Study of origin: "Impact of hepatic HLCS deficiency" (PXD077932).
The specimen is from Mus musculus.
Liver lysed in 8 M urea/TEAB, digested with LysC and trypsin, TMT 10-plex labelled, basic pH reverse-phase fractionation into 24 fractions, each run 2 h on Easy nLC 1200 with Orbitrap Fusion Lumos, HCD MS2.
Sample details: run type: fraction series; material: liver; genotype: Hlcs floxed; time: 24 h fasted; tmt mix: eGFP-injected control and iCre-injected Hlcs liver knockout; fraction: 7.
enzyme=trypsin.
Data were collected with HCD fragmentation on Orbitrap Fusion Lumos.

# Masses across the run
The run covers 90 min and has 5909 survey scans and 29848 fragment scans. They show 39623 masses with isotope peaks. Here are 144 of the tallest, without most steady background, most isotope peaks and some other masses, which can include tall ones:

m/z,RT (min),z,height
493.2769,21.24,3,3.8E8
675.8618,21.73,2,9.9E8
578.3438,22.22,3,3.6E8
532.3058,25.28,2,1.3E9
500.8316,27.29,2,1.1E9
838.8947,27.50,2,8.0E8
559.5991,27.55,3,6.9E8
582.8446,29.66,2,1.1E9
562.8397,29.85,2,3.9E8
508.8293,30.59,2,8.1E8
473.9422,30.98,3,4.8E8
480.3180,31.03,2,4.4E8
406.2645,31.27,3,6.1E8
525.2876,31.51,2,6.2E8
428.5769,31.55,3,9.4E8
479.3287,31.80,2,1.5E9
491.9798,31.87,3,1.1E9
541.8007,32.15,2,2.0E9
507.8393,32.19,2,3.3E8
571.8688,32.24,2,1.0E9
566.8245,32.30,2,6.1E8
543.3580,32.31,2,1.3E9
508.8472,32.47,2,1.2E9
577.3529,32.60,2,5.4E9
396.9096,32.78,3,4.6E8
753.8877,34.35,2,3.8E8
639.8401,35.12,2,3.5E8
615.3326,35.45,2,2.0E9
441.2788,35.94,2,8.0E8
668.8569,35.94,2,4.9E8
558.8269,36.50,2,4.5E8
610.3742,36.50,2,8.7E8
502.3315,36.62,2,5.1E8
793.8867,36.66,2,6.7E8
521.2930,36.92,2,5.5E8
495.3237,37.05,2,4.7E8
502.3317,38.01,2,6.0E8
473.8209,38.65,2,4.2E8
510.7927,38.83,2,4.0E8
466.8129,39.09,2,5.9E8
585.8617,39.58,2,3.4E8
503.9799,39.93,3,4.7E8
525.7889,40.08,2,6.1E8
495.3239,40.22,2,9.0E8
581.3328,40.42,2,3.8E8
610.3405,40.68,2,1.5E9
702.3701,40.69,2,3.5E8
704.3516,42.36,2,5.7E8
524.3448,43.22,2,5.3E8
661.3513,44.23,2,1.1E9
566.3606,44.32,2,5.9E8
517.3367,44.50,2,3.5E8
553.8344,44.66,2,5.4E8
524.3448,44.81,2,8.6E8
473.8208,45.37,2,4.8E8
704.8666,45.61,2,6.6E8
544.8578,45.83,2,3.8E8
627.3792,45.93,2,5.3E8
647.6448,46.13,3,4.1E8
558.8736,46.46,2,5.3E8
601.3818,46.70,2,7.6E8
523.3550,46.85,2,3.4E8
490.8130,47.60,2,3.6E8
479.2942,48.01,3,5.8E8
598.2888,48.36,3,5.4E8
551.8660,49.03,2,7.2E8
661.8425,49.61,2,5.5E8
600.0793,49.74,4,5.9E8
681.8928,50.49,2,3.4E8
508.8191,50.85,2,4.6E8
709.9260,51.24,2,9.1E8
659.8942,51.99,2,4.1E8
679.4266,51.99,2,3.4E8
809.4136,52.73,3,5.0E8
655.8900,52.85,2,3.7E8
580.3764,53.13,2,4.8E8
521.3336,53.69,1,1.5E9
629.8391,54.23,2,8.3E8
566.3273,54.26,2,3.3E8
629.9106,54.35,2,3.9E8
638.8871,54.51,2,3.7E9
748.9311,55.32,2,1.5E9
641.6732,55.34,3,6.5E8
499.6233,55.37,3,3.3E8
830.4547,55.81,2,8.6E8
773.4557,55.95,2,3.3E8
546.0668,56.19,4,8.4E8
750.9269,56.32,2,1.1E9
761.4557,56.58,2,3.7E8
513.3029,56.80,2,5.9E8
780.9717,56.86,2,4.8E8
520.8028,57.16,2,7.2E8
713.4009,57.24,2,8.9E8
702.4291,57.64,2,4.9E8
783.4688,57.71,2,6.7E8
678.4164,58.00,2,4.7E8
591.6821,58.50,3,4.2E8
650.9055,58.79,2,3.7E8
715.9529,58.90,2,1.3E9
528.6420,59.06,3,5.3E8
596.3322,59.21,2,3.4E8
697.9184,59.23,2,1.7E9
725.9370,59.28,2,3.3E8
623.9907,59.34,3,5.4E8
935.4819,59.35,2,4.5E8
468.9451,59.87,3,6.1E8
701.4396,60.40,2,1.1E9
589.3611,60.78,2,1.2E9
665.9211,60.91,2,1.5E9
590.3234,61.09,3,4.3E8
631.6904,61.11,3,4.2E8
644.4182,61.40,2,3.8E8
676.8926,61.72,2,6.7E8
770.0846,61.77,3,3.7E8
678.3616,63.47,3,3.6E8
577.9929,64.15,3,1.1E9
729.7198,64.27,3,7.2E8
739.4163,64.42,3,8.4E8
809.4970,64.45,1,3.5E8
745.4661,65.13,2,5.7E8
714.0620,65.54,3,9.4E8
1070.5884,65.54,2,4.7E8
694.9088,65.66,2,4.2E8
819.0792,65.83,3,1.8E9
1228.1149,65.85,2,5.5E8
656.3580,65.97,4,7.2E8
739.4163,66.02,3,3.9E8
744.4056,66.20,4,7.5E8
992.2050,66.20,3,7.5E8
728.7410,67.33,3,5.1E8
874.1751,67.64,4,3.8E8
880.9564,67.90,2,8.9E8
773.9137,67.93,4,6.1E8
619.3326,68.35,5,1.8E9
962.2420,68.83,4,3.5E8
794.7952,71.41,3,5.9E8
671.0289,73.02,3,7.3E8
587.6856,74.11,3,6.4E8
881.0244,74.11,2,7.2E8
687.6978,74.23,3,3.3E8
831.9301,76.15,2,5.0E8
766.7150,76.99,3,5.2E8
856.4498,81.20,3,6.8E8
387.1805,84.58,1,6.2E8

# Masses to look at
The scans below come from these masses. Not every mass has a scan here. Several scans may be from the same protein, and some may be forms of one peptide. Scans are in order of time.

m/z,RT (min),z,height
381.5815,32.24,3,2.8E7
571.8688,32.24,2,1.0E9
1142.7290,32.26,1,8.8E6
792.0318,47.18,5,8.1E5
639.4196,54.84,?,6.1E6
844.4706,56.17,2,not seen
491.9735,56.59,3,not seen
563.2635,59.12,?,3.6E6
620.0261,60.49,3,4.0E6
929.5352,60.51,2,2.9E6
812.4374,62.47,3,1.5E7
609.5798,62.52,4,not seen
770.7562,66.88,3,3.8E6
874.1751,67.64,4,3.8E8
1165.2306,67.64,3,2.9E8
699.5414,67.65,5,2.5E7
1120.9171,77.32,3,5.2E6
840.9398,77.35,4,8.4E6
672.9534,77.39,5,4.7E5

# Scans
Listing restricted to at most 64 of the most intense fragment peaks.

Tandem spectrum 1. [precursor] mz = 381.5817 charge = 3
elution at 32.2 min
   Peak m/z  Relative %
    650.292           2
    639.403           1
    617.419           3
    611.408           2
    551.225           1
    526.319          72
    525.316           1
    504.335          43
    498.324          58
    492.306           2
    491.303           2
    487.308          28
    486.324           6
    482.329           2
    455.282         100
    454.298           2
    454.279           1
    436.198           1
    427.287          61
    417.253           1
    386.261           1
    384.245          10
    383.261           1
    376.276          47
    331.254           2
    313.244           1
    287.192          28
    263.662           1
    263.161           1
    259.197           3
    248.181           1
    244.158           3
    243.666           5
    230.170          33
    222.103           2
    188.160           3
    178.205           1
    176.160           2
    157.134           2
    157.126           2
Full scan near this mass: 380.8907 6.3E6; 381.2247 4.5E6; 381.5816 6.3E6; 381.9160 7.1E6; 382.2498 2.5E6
Likeliest peptide: [+229.1629]-GPAAIQK[+229.1629]
Estimated confidence: confident, 99%
What each peak is: b3 455.282 | b4 526.319 | a3 427.287 | a4 498.324 | y1 376.276 | y2 504.335 | whole tag 230.170 | b1 287.192 | y2-NH3 487.308 | b2 384.245 | y2-H2O 486.324 | a1 259.197 | y2-NH3^2+ 244.158 | y3 617.419 | a5 611.408 | b5 639.403

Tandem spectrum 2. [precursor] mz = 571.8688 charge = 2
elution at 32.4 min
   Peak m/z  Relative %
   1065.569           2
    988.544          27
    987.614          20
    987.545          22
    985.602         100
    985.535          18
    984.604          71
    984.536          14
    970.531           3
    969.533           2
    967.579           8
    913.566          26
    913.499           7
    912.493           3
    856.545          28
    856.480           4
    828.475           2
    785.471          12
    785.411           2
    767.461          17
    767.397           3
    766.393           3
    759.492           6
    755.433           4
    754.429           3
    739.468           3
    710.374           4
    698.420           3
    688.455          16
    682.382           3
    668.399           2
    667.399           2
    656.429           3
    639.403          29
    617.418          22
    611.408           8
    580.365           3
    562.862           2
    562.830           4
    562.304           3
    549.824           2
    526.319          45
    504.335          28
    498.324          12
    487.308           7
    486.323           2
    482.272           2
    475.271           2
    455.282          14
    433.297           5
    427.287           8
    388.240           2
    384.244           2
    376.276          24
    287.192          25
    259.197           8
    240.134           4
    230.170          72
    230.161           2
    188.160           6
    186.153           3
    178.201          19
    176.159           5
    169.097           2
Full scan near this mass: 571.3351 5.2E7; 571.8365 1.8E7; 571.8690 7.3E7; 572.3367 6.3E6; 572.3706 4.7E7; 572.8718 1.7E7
The same neutral mass as scan 1, in a different charge state and at about the same time. The peaks in common include that scan's b1, b2, b3, b4, b5, y1, y2 and y3.
Likeliest peptide: [+229.1629]-GPAAIQK[+229.1629]
Estimated confidence: confident, 99%
What each peak is: whole tag 230.170 | b4 526.319 | b5 639.403 | y2 504.335 | y6 856.545 | b1 287.192 | y1 376.276 | y3 617.418 | b6 767.461 | y4 688.455 | b3 455.282 | a4 498.324 | a3 427.287 | a5 611.408 | a1 259.197 | y2-NH3 487.308 | y5 759.492 | internal PAA 240.134 | a6 739.468 | y2-H2O 486.323 | b2 384.244 | parent-H2O^2+ 562.862
Another precursor seems to contribute: [+229.1629]-GTSSFGK[+229.1629], charge 2, m/z 571.34; its peaks: b2 388.240 | y2 433.297 | b3 475.271 | b4 562.304 | y3 580.365 | y4 667.399 | y5 754.429 | b6 766.393

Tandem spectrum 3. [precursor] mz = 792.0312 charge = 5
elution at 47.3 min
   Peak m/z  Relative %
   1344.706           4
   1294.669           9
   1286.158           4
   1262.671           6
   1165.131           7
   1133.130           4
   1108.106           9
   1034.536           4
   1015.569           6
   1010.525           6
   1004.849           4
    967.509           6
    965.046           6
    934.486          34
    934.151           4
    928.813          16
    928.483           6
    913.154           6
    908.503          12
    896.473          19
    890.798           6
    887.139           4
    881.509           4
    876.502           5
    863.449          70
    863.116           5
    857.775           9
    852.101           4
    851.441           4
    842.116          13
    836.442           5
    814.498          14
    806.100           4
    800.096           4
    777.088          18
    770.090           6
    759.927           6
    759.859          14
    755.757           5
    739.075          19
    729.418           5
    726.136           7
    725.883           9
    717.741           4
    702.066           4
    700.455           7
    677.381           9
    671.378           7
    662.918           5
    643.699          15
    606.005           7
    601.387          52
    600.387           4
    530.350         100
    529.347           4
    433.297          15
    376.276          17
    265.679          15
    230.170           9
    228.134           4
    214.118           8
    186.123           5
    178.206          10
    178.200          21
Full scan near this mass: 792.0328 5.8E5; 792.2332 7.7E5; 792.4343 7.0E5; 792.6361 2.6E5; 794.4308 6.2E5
Likeliest peptide: [+229.1629]-K[+229.1629]NHK[+229.1629]EEM[+15.9949]SQLTGQNSGDVNVEINVAPGK[+229.1629]
Estimated confidence: confident, 99%
What each peak is: y3 530.350 | b17^3+ 863.449 | y4 601.387 | b19^3+ 934.486 | b13^3+ 739.075 | b18^3+ 896.473 | b14^3+ 777.088 | y1 376.276 | y2 433.297 | y3^2+ 265.679 | b10^3+ 643.699 | y6 814.498 | b9^2+ 908.503 | whole tag 230.170 | b13^2+ 1108.106 | b11^3+ 677.381 | b17^2+ 1294.669 | internal VN 214.118 | b9^3+ 606.005 | b14^2+ 1165.131 | y5 700.455 | b11^2+ 1015.569 | b21^3+ 1010.525 | b10^2+ 965.046 | b20^3+ 967.509 | b5^2+ 662.918 | internal VN-CO 186.123 | b17-NH3^2+ 1286.158 | b15^3+ 806.100 | internal IN 228.134

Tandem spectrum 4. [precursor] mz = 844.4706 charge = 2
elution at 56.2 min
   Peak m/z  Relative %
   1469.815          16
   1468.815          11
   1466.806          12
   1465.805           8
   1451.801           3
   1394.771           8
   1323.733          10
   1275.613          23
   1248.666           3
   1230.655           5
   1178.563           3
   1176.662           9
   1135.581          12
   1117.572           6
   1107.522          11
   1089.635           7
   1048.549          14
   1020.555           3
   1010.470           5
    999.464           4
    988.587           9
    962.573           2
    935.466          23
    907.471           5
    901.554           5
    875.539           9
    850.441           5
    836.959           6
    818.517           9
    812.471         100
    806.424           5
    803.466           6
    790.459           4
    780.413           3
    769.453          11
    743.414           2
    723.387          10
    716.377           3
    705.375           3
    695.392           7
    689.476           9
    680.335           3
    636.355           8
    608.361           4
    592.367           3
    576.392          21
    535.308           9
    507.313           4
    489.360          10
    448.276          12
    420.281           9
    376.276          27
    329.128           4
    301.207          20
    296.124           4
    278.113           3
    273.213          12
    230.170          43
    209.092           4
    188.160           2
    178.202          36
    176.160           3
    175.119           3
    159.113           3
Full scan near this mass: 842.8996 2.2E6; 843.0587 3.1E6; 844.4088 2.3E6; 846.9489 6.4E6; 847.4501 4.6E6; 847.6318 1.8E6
Likeliest peptide: [+229.1629]-AFSTSM[+15.9949]EISIK[+229.1629]
Estimated confidence: confident, 99%
What each peak is: parent-CH4SO^2+ 812.471 | whole tag 230.170 | y1 376.276 | b7-CH4SO 935.466 | y3 576.392 | b1 301.207 | b8-CH4SO 1048.549 | a1 273.213 | b2 448.276 | b9-CH4SO 1135.581 | y2 489.360 | b5 723.387 | y10-CH4SO 1323.733 | a2 420.281 | b3 535.308 | y4 689.476 | y9-CH4SO 1176.662 | y7-CH4SO 988.587 | y5 818.517 | b4 636.355 | a5 695.392 | y8-CH4SO 1089.635 | y6-CH4SO 901.554 | b6-CH4SO 806.424 | b7 999.464 | a4 608.361 | a3 507.313 | b10-CH4SO 1248.666 | b5-H2O 705.375

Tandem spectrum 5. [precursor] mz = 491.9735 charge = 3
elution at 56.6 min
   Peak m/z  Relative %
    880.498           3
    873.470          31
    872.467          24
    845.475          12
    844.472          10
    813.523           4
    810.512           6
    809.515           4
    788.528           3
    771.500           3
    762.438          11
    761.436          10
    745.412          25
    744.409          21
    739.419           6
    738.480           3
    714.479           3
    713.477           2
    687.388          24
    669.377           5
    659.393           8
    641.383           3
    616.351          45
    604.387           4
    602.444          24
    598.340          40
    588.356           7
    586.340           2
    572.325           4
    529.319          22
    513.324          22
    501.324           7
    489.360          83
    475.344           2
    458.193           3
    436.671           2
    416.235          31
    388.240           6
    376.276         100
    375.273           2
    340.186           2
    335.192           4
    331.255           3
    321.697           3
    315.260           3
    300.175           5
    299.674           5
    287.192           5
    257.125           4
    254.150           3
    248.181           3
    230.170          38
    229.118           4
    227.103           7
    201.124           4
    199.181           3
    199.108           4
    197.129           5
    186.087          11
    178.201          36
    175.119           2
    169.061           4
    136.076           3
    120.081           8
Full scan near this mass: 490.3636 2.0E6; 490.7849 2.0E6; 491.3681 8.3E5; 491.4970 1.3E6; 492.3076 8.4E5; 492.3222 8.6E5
Likeliest peptide: [+229.1629]-GELSAGQLLK[+229.1629]
Estimated confidence: confident, 99%
What each peak is: y1 376.276 | y2 489.360 | b4 616.351 | b4-H2O 598.340 | whole tag 230.170 | b2 416.235 | y3 602.444 | b5 687.388 | b7 872.467 | b3 529.319 | b6 744.409 | internal GQ 186.087 | a7 844.472 | a5 659.393 | a4 588.356 | a3 501.324 | a2 388.240 | b5-H2O 669.377 | b1 287.192 | internal LS 201.124 | internal AGQ 257.125 | y4-NH3 713.477

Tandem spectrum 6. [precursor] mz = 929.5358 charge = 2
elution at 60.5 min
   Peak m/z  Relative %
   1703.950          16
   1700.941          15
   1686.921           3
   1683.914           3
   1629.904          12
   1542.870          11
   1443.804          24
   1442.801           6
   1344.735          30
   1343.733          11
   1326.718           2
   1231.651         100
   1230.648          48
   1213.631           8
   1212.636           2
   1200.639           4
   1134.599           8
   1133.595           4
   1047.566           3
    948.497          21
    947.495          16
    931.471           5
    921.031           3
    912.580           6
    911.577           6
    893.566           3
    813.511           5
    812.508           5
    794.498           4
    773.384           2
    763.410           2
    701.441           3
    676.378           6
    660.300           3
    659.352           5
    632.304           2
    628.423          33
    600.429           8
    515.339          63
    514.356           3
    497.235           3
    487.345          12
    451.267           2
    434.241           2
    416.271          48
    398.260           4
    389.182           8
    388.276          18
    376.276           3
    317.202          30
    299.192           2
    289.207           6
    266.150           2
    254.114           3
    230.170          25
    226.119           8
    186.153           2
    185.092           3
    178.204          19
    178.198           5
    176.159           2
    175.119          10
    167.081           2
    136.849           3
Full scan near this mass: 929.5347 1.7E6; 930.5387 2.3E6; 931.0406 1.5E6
Likeliest peptide: [+229.1629]-SVVLPSVPSSPQYIR
Estimated confidence: confident, 99%
What each peak is: b3 515.339 | b2 416.271 | y11 1230.648 | b4 628.423 | b1 317.202 | whole tag 230.170 | a2 388.276 | y8 947.495 | a3 487.345 | y12 1343.733 | y1 175.119 | internal PQY 389.182 | a4 600.429 | internal PQ 226.119 | y11-NH3 1213.631 | y5 676.378 | a1 289.207 | y13 1442.801 | b7 iso1 912.580 | b7 911.577 | y5-NH3 659.352 | b6 812.508 | b6-H2O 794.498 | b2-H2O 398.260 | y10 1133.595 | b7-H2O 893.566 | internal PS 185.092 | internal PSSPQ 497.235 | parent-NH3^2+ 921.031 | internal PSSPQY 660.300 | y3-NH3 434.241 | y11-H2O 1212.636 | internal PS-H2O 167.081 | y3 451.267 | y6 763.410 | y12-NH3 1326.718

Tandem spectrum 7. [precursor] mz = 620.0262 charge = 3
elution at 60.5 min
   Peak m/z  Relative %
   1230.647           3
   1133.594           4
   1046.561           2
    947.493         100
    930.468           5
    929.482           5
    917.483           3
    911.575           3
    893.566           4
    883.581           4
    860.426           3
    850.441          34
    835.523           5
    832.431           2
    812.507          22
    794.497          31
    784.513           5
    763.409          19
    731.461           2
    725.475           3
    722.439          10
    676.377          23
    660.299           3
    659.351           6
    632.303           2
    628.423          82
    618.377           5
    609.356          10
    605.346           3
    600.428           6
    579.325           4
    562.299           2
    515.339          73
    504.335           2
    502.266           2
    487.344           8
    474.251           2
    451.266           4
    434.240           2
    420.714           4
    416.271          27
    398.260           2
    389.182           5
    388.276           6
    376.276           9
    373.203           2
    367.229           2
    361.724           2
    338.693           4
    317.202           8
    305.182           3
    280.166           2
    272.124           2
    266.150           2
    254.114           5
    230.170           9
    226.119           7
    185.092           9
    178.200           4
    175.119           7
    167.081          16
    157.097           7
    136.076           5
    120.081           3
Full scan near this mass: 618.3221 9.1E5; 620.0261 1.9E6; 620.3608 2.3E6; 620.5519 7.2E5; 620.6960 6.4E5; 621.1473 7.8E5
Same neutral mass as scan 6, in a different charge state and at about the same time. Shared peaks include scan 6's b7, y1, y3, y5, y6, y8, y10 and y11.
Likeliest peptide: [+229.1629]-SVVLPSVPSSPQYIR
Estimated confidence: confident, 99%
What each peak is: y8 947.493 | b4 628.423 | b3 515.339 | y7 850.441 | b6-H2O 794.497 | b2 416.271 | y5 676.377 | b6 812.507 | y6 763.409 | internal PS-H2O 167.081 | whole tag 230.170 | internal PS 185.092 | b1 317.202 | a3 487.344 | y1 175.119 | internal PQ 226.119 | internal PS-CO 157.097 | a2 388.276 | a4 600.428 | y5-NH3 659.351 | Y immonium 136.076 | y8-H2O 929.482 | internal PQY 389.182 | a6 784.513 | internal PSS-H2O 254.114 | y8-NH3 930.468 | y10 1133.594 | a7 883.581 | y3 451.266 | b7-H2O 893.566 | y4 579.325 | y5^2+ 338.693 | b5 725.475 | y11 1230.647 | internal PSSPQY 660.299 | b7 911.575 | y7-H2O 832.431 | y9 1046.561 | y8^2+ 474.251 | y6-H2O^2+ 373.203 | y3-NH3 434.240 | y4-NH3 562.299 | internal PSS 272.124 | b2-H2O 398.260 | internal PQYI 502.266

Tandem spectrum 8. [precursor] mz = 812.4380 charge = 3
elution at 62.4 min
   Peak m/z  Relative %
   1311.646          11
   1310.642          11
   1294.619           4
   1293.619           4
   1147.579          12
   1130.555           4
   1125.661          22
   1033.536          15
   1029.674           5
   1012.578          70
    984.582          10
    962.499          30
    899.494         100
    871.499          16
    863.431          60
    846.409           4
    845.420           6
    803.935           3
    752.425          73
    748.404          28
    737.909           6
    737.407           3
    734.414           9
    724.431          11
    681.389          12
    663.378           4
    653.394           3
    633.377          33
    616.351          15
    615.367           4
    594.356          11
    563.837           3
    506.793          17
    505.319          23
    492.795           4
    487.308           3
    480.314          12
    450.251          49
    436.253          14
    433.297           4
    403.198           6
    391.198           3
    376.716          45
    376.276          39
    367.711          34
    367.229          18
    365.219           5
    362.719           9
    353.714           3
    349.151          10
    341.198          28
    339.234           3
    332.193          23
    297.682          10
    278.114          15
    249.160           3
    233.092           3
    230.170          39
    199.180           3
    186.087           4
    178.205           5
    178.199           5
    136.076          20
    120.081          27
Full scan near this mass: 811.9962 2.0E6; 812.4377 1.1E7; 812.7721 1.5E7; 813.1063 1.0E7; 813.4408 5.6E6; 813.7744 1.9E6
Likeliest peptide: [+229.1629]-HINSAFLIYNAVDDQEK[+229.1629]
Estimated confidence: confident, 99%
What each peak is: b6 899.494 | b5 752.425 | b7 1012.578 | y5 863.431 | b6^2+ 450.251 | b5^2+ 376.716 | y1 376.276 | whole tag 230.170 | b5-H2O^2+ 367.711 | y3 633.377 | y6 962.499 | b4^2+ 341.198 | y4 748.404 | F immonium 120.081 | y2 505.319 | b4-H2O^2+ 332.193 | b8 1125.661 | Y immonium 136.076 | b1 367.229 | b7^2+ 506.793 | a6 871.499 | y3-NH3 616.351 | internal YN 278.114 | y7 1033.536 | y8 1147.579 | b4 681.389 | b2 480.314 | b3 594.356 | a5 724.431 | y9 iso1 1311.646 | y9 1310.642 | b3^2+ 297.682 | internal YNA 349.151 | a7 984.582 | b5-H2O 734.414 | y5-H2O 845.420 | internal NA 186.087 | y8-NH3 1130.555 | b4-H2O 663.378 | y5-NH3 846.409 | y3-H2O 615.367 | y9-NH3 iso1 1294.619 | y9-NH3 1293.619 | a1 339.234 | a4 653.394 | y2-H2O 487.308 | b11^2+ 737.407 | internal IYN 391.198

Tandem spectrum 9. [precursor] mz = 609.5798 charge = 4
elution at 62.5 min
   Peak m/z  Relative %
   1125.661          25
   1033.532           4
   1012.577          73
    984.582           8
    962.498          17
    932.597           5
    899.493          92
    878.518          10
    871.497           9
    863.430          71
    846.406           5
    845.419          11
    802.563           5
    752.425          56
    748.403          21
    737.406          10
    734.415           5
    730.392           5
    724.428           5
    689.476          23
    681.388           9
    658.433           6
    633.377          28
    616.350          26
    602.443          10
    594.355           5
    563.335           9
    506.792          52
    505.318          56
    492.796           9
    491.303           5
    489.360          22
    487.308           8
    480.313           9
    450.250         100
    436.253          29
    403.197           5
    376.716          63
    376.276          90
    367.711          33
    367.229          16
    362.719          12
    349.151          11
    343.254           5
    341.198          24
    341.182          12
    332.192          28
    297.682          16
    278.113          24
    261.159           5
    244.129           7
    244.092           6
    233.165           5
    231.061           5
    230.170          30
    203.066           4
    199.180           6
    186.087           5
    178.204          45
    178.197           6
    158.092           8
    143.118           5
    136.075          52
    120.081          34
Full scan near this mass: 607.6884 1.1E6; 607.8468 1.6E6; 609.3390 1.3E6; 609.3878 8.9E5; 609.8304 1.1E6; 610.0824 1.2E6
The same neutral mass as scan 8, at another charge and at about the same time. Recurring here: that scan's b11^2+, y1, y2, y3, y4, y5, y6 and y7.
Likeliest peptide: [+229.1629]-HINSAFLIYNAVDDQEK[+229.1629]
Estimated confidence: confident, 99%
What each peak is: b6^2+ 450.250 | b6 899.493 | y1 376.276 | b7 1012.577 | y5 863.430 | b5^2+ 376.716 | y2 505.318 | b5 752.425 | b7^2+ 506.792 | Y immonium 136.075 | F immonium 120.081 | b5-H2O^2+ 367.711 | whole tag 230.170 | b4-H2O^2+ 332.192 | y3 633.377 | y3-NH3 616.350 | b8 1125.661 | b4^2+ 341.198 | internal YN 278.113 | y4 748.403 | y6 962.498 | b1 367.229 | b3^2+ 297.682 | y5-H2O 845.419 | internal YNA 349.151 | b11^2+ 737.406 | a6 871.497 | b2 480.313 | b4 681.388 | b8^2+ 563.335 | internal NA-CO 158.092 | a7 984.582 | y2-H2O 487.308 | internal DQ 244.092 | a5 724.428 | internal FL-CO 233.165 | b5-H2O 734.415 | b3 594.355 | y5-NH3 846.406 | y4-H2O 730.392 | internal NA 186.087 | internal FL 261.159 | internal DD 231.061 | y7 1033.532 | internal DD-CO 203.066

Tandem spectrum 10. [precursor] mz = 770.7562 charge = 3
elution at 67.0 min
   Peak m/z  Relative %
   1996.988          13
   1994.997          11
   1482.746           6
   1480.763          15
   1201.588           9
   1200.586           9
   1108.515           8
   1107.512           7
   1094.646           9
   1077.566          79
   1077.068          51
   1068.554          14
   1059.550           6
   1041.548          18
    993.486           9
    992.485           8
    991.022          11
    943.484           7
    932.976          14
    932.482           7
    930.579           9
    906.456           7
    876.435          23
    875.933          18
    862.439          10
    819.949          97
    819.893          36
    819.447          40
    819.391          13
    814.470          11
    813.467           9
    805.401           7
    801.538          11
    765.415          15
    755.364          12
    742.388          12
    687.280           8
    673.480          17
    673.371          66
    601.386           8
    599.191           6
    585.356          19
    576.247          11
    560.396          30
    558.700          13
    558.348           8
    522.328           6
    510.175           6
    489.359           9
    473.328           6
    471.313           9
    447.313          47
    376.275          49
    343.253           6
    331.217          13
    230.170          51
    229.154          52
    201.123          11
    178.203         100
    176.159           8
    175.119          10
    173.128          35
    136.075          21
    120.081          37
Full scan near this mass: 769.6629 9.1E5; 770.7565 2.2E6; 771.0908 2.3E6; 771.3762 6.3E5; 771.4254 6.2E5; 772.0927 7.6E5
Likeliest peptide: [+229.1629]-TLNDMRQEYEQLIAK[+229.1629]
Estimated confidence: confident, 99%
What each peak is: b4 673.371 | whole tag 230.170 | y1 376.275 | y2 447.313 | y11^2+ 819.447 | y3 560.396 | b12^2+ iso1 876.435 | Y immonium 136.075 | b12^2+ 875.933 | y4 673.480 | b13^2+ iso1 932.976 | b11^2+ 819.391 | b1 331.217 | b10^2+ 755.364 | y5 801.538 | b8-NH3 iso1 1201.588 | y6 930.579 | b8-NH3 1200.586 | b3 558.348 | b6-NH3 943.484 | b13^2+ 932.482
Another precursor seems to contribute: [+229.1629]-LQNLDGTC[+57.0215]ADSYSFVFSR, charge 3, m/z 770.37; its peaks: y1 175.119 | b2 471.313 | b3 585.356 | y6 742.388 | b5 813.467 | y8 992.485 | y9 1107.512

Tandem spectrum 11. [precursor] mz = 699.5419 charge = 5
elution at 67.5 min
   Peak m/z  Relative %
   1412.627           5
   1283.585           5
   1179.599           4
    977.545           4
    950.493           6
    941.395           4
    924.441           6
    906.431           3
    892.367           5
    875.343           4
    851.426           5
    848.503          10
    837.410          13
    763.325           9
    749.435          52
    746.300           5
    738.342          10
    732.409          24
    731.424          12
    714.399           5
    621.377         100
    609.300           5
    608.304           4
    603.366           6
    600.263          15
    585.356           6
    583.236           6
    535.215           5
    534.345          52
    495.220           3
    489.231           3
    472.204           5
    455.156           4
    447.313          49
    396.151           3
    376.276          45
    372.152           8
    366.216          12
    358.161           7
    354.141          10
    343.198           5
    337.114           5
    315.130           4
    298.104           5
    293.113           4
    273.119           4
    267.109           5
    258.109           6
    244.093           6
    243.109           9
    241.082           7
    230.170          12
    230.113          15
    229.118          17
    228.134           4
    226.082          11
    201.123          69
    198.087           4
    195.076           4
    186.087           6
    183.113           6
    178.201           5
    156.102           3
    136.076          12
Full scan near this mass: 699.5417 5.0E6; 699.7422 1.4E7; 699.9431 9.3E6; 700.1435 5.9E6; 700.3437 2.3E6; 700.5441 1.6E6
Likeliest peptide: DIENQYETQITQIEHEVSSSGQEVQSSAK[+229.1629]
Estimated confidence: probable, 90%
What each peak is: y4 621.377 | a2 201.123 | y5 749.435 | y3 534.345 | y2 447.313 | y1 376.276 | y5-NH3 732.409 | b2 229.118 | internal TQ 230.113 | b5 600.263 | whole tag 230.170 | y5-H2O 731.424 | Y immonium 136.076 | y5-H2O^2+ 366.216 | internal EN-H2O 226.082 | internal ENQ-H2O 354.141 | y6 848.503 | b6 763.325 | internal NQ 243.109 | internal ENQ 372.152 | b3 358.161 | b5-NH3 583.236 | internal GQ 186.087 | y4-H2O 603.366 | internal QE 258.109 | internal EN 244.093 | b6-NH3 746.300 | b4 472.204 | b7 892.367 | internal TQI 343.198 | internal EH 267.109 | internal ENQY 535.215 | internal SGQ 273.119 | internal YE 293.113 | internal VQ 228.134 | b7-NH3 875.343 | internal GQE 315.130 | y7 977.545 | internal EHE 396.151 | internal EHEV 495.220

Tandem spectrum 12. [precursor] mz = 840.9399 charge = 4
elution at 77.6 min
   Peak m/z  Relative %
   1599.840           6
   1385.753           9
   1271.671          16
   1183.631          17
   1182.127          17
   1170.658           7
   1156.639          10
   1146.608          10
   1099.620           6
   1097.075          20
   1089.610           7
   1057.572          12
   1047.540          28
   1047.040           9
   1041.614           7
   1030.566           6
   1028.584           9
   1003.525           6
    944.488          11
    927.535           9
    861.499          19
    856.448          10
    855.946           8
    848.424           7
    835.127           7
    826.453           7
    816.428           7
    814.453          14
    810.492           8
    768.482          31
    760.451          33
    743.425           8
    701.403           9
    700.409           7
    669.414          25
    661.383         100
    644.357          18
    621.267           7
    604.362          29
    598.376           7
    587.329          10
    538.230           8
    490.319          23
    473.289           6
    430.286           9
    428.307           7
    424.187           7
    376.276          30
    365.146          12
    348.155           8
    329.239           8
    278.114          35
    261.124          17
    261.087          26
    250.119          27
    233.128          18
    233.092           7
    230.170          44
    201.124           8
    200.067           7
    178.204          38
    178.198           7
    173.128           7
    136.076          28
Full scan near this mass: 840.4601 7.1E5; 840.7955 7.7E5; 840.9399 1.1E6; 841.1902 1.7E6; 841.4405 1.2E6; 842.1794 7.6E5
Likeliest peptide: NYSPYYNTIDDLK[+229.1629]DQIVDLTVGNNK[+229.1629]
Estimated confidence: probable, 90%
What each peak is: y4 661.383 | whole tag 230.170 | b2 278.114 | y5 760.451 | y1 376.276 | y3 604.362 | Y immonium 136.076 | a2 250.119 | b2-NH3 261.087 | y2 490.319 | y6 861.499 | internal PY-CO 233.128 | y4-NH3 644.357 | internal PY 261.124 | b3 365.146 | y3-NH3 587.329 | internal DDLK[+229.1629] 701.403 | internal YSP 348.155 | internal PYYN 538.230 | y5-NH3 743.425 | internal TV 201.124 | internal PYY 424.187 | y9-H2O 1170.658 | internal TV-CO 173.128 | y8 1089.610 | y2-NH3 473.289

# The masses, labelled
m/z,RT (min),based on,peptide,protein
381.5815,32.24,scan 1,[+229.1629]-GPAAIQK[+229.1629],"KRT9 of Homo sapiens (or a close relative), a contaminant"
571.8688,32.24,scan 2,[+229.1629]-GPAAIQK[+229.1629],"KRT9 of Homo sapiens (or a close relative), a contaminant"
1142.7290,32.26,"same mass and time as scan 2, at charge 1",[+229.1629]-GPAAIQK[+229.1629],"KRT9 of Homo sapiens (or a close relative), a contaminant"
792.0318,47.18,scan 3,[+229.1629]-K[+229.1629]NHK[+229.1629]EEM[+15.9949]SQLTGQNSGDVNVEINVAPGK[+229.1629],"KRT9 of Homo sapiens (or a close relative), a contaminant"
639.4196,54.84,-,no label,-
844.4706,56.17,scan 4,[+229.1629]-AFSTSM[+15.9949]EISIK[+229.1629],Acot12
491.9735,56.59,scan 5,[+229.1629]-GELSAGQLLK[+229.1629],Acot12
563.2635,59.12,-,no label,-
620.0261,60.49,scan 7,[+229.1629]-SVVLPSVPSSPQYIR,Acot12
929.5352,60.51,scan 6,[+229.1629]-SVVLPSVPSSPQYIR,Acot12
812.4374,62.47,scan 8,[+229.1629]-HINSAFLIYNAVDDQEK[+229.1629],Acot12
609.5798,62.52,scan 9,[+229.1629]-HINSAFLIYNAVDDQEK[+229.1629],Acot12
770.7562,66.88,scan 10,[+229.1629]-TLNDMRQEYEQLIAK[+229.1629],"KRT9 of Homo sapiens (or a close relative), a contaminant"
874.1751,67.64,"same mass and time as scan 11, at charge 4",DIENQYETQITQIEHEVSSSGQEVQSSAK[+229.1629],"KRT9 of Homo sapiens (or a close relative), a contaminant"
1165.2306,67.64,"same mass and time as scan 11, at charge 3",DIENQYETQITQIEHEVSSSGQEVQSSAK[+229.1629],"KRT9 of Homo sapiens (or a close relative), a contaminant"
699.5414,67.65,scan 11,DIENQYETQITQIEHEVSSSGQEVQSSAK[+229.1629],"KRT9 of Homo sapiens (or a close relative), a contaminant"
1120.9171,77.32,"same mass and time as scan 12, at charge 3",NYSPYYNTIDDLK[+229.1629]DQIVDLTVGNNK[+229.1629],"KRT9 of Homo sapiens (or a close relative), a contaminant"
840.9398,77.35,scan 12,NYSPYYNTIDDLK[+229.1629]DQIVDLTVGNNK[+229.1629],"KRT9 of Homo sapiens (or a close relative), a contaminant"
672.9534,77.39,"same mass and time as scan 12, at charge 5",NYSPYYNTIDDLK[+229.1629]DQIVDLTVGNNK[+229.1629],"KRT9 of Homo sapiens (or a close relative), a contaminant"

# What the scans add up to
- Scans 1, 2, 3, 10, 11 and 12: 5 peptides of Keratin, type I cytoskeletal 9 (KRT9, P35527, Homo sapiens), a common contaminant. These scans cover residues 193-224, 290-317, 322-336 and 340-368 of its 623 residues.
- Scans 4, 5, 6, 7, 8 and 9: 4 peptides of Acetyl-coenzyme A thioesterase (Acot12, Q9DBK0). These scans cover residues 25-34, 81-91, 281-297 and 474-488 of its 556 residues.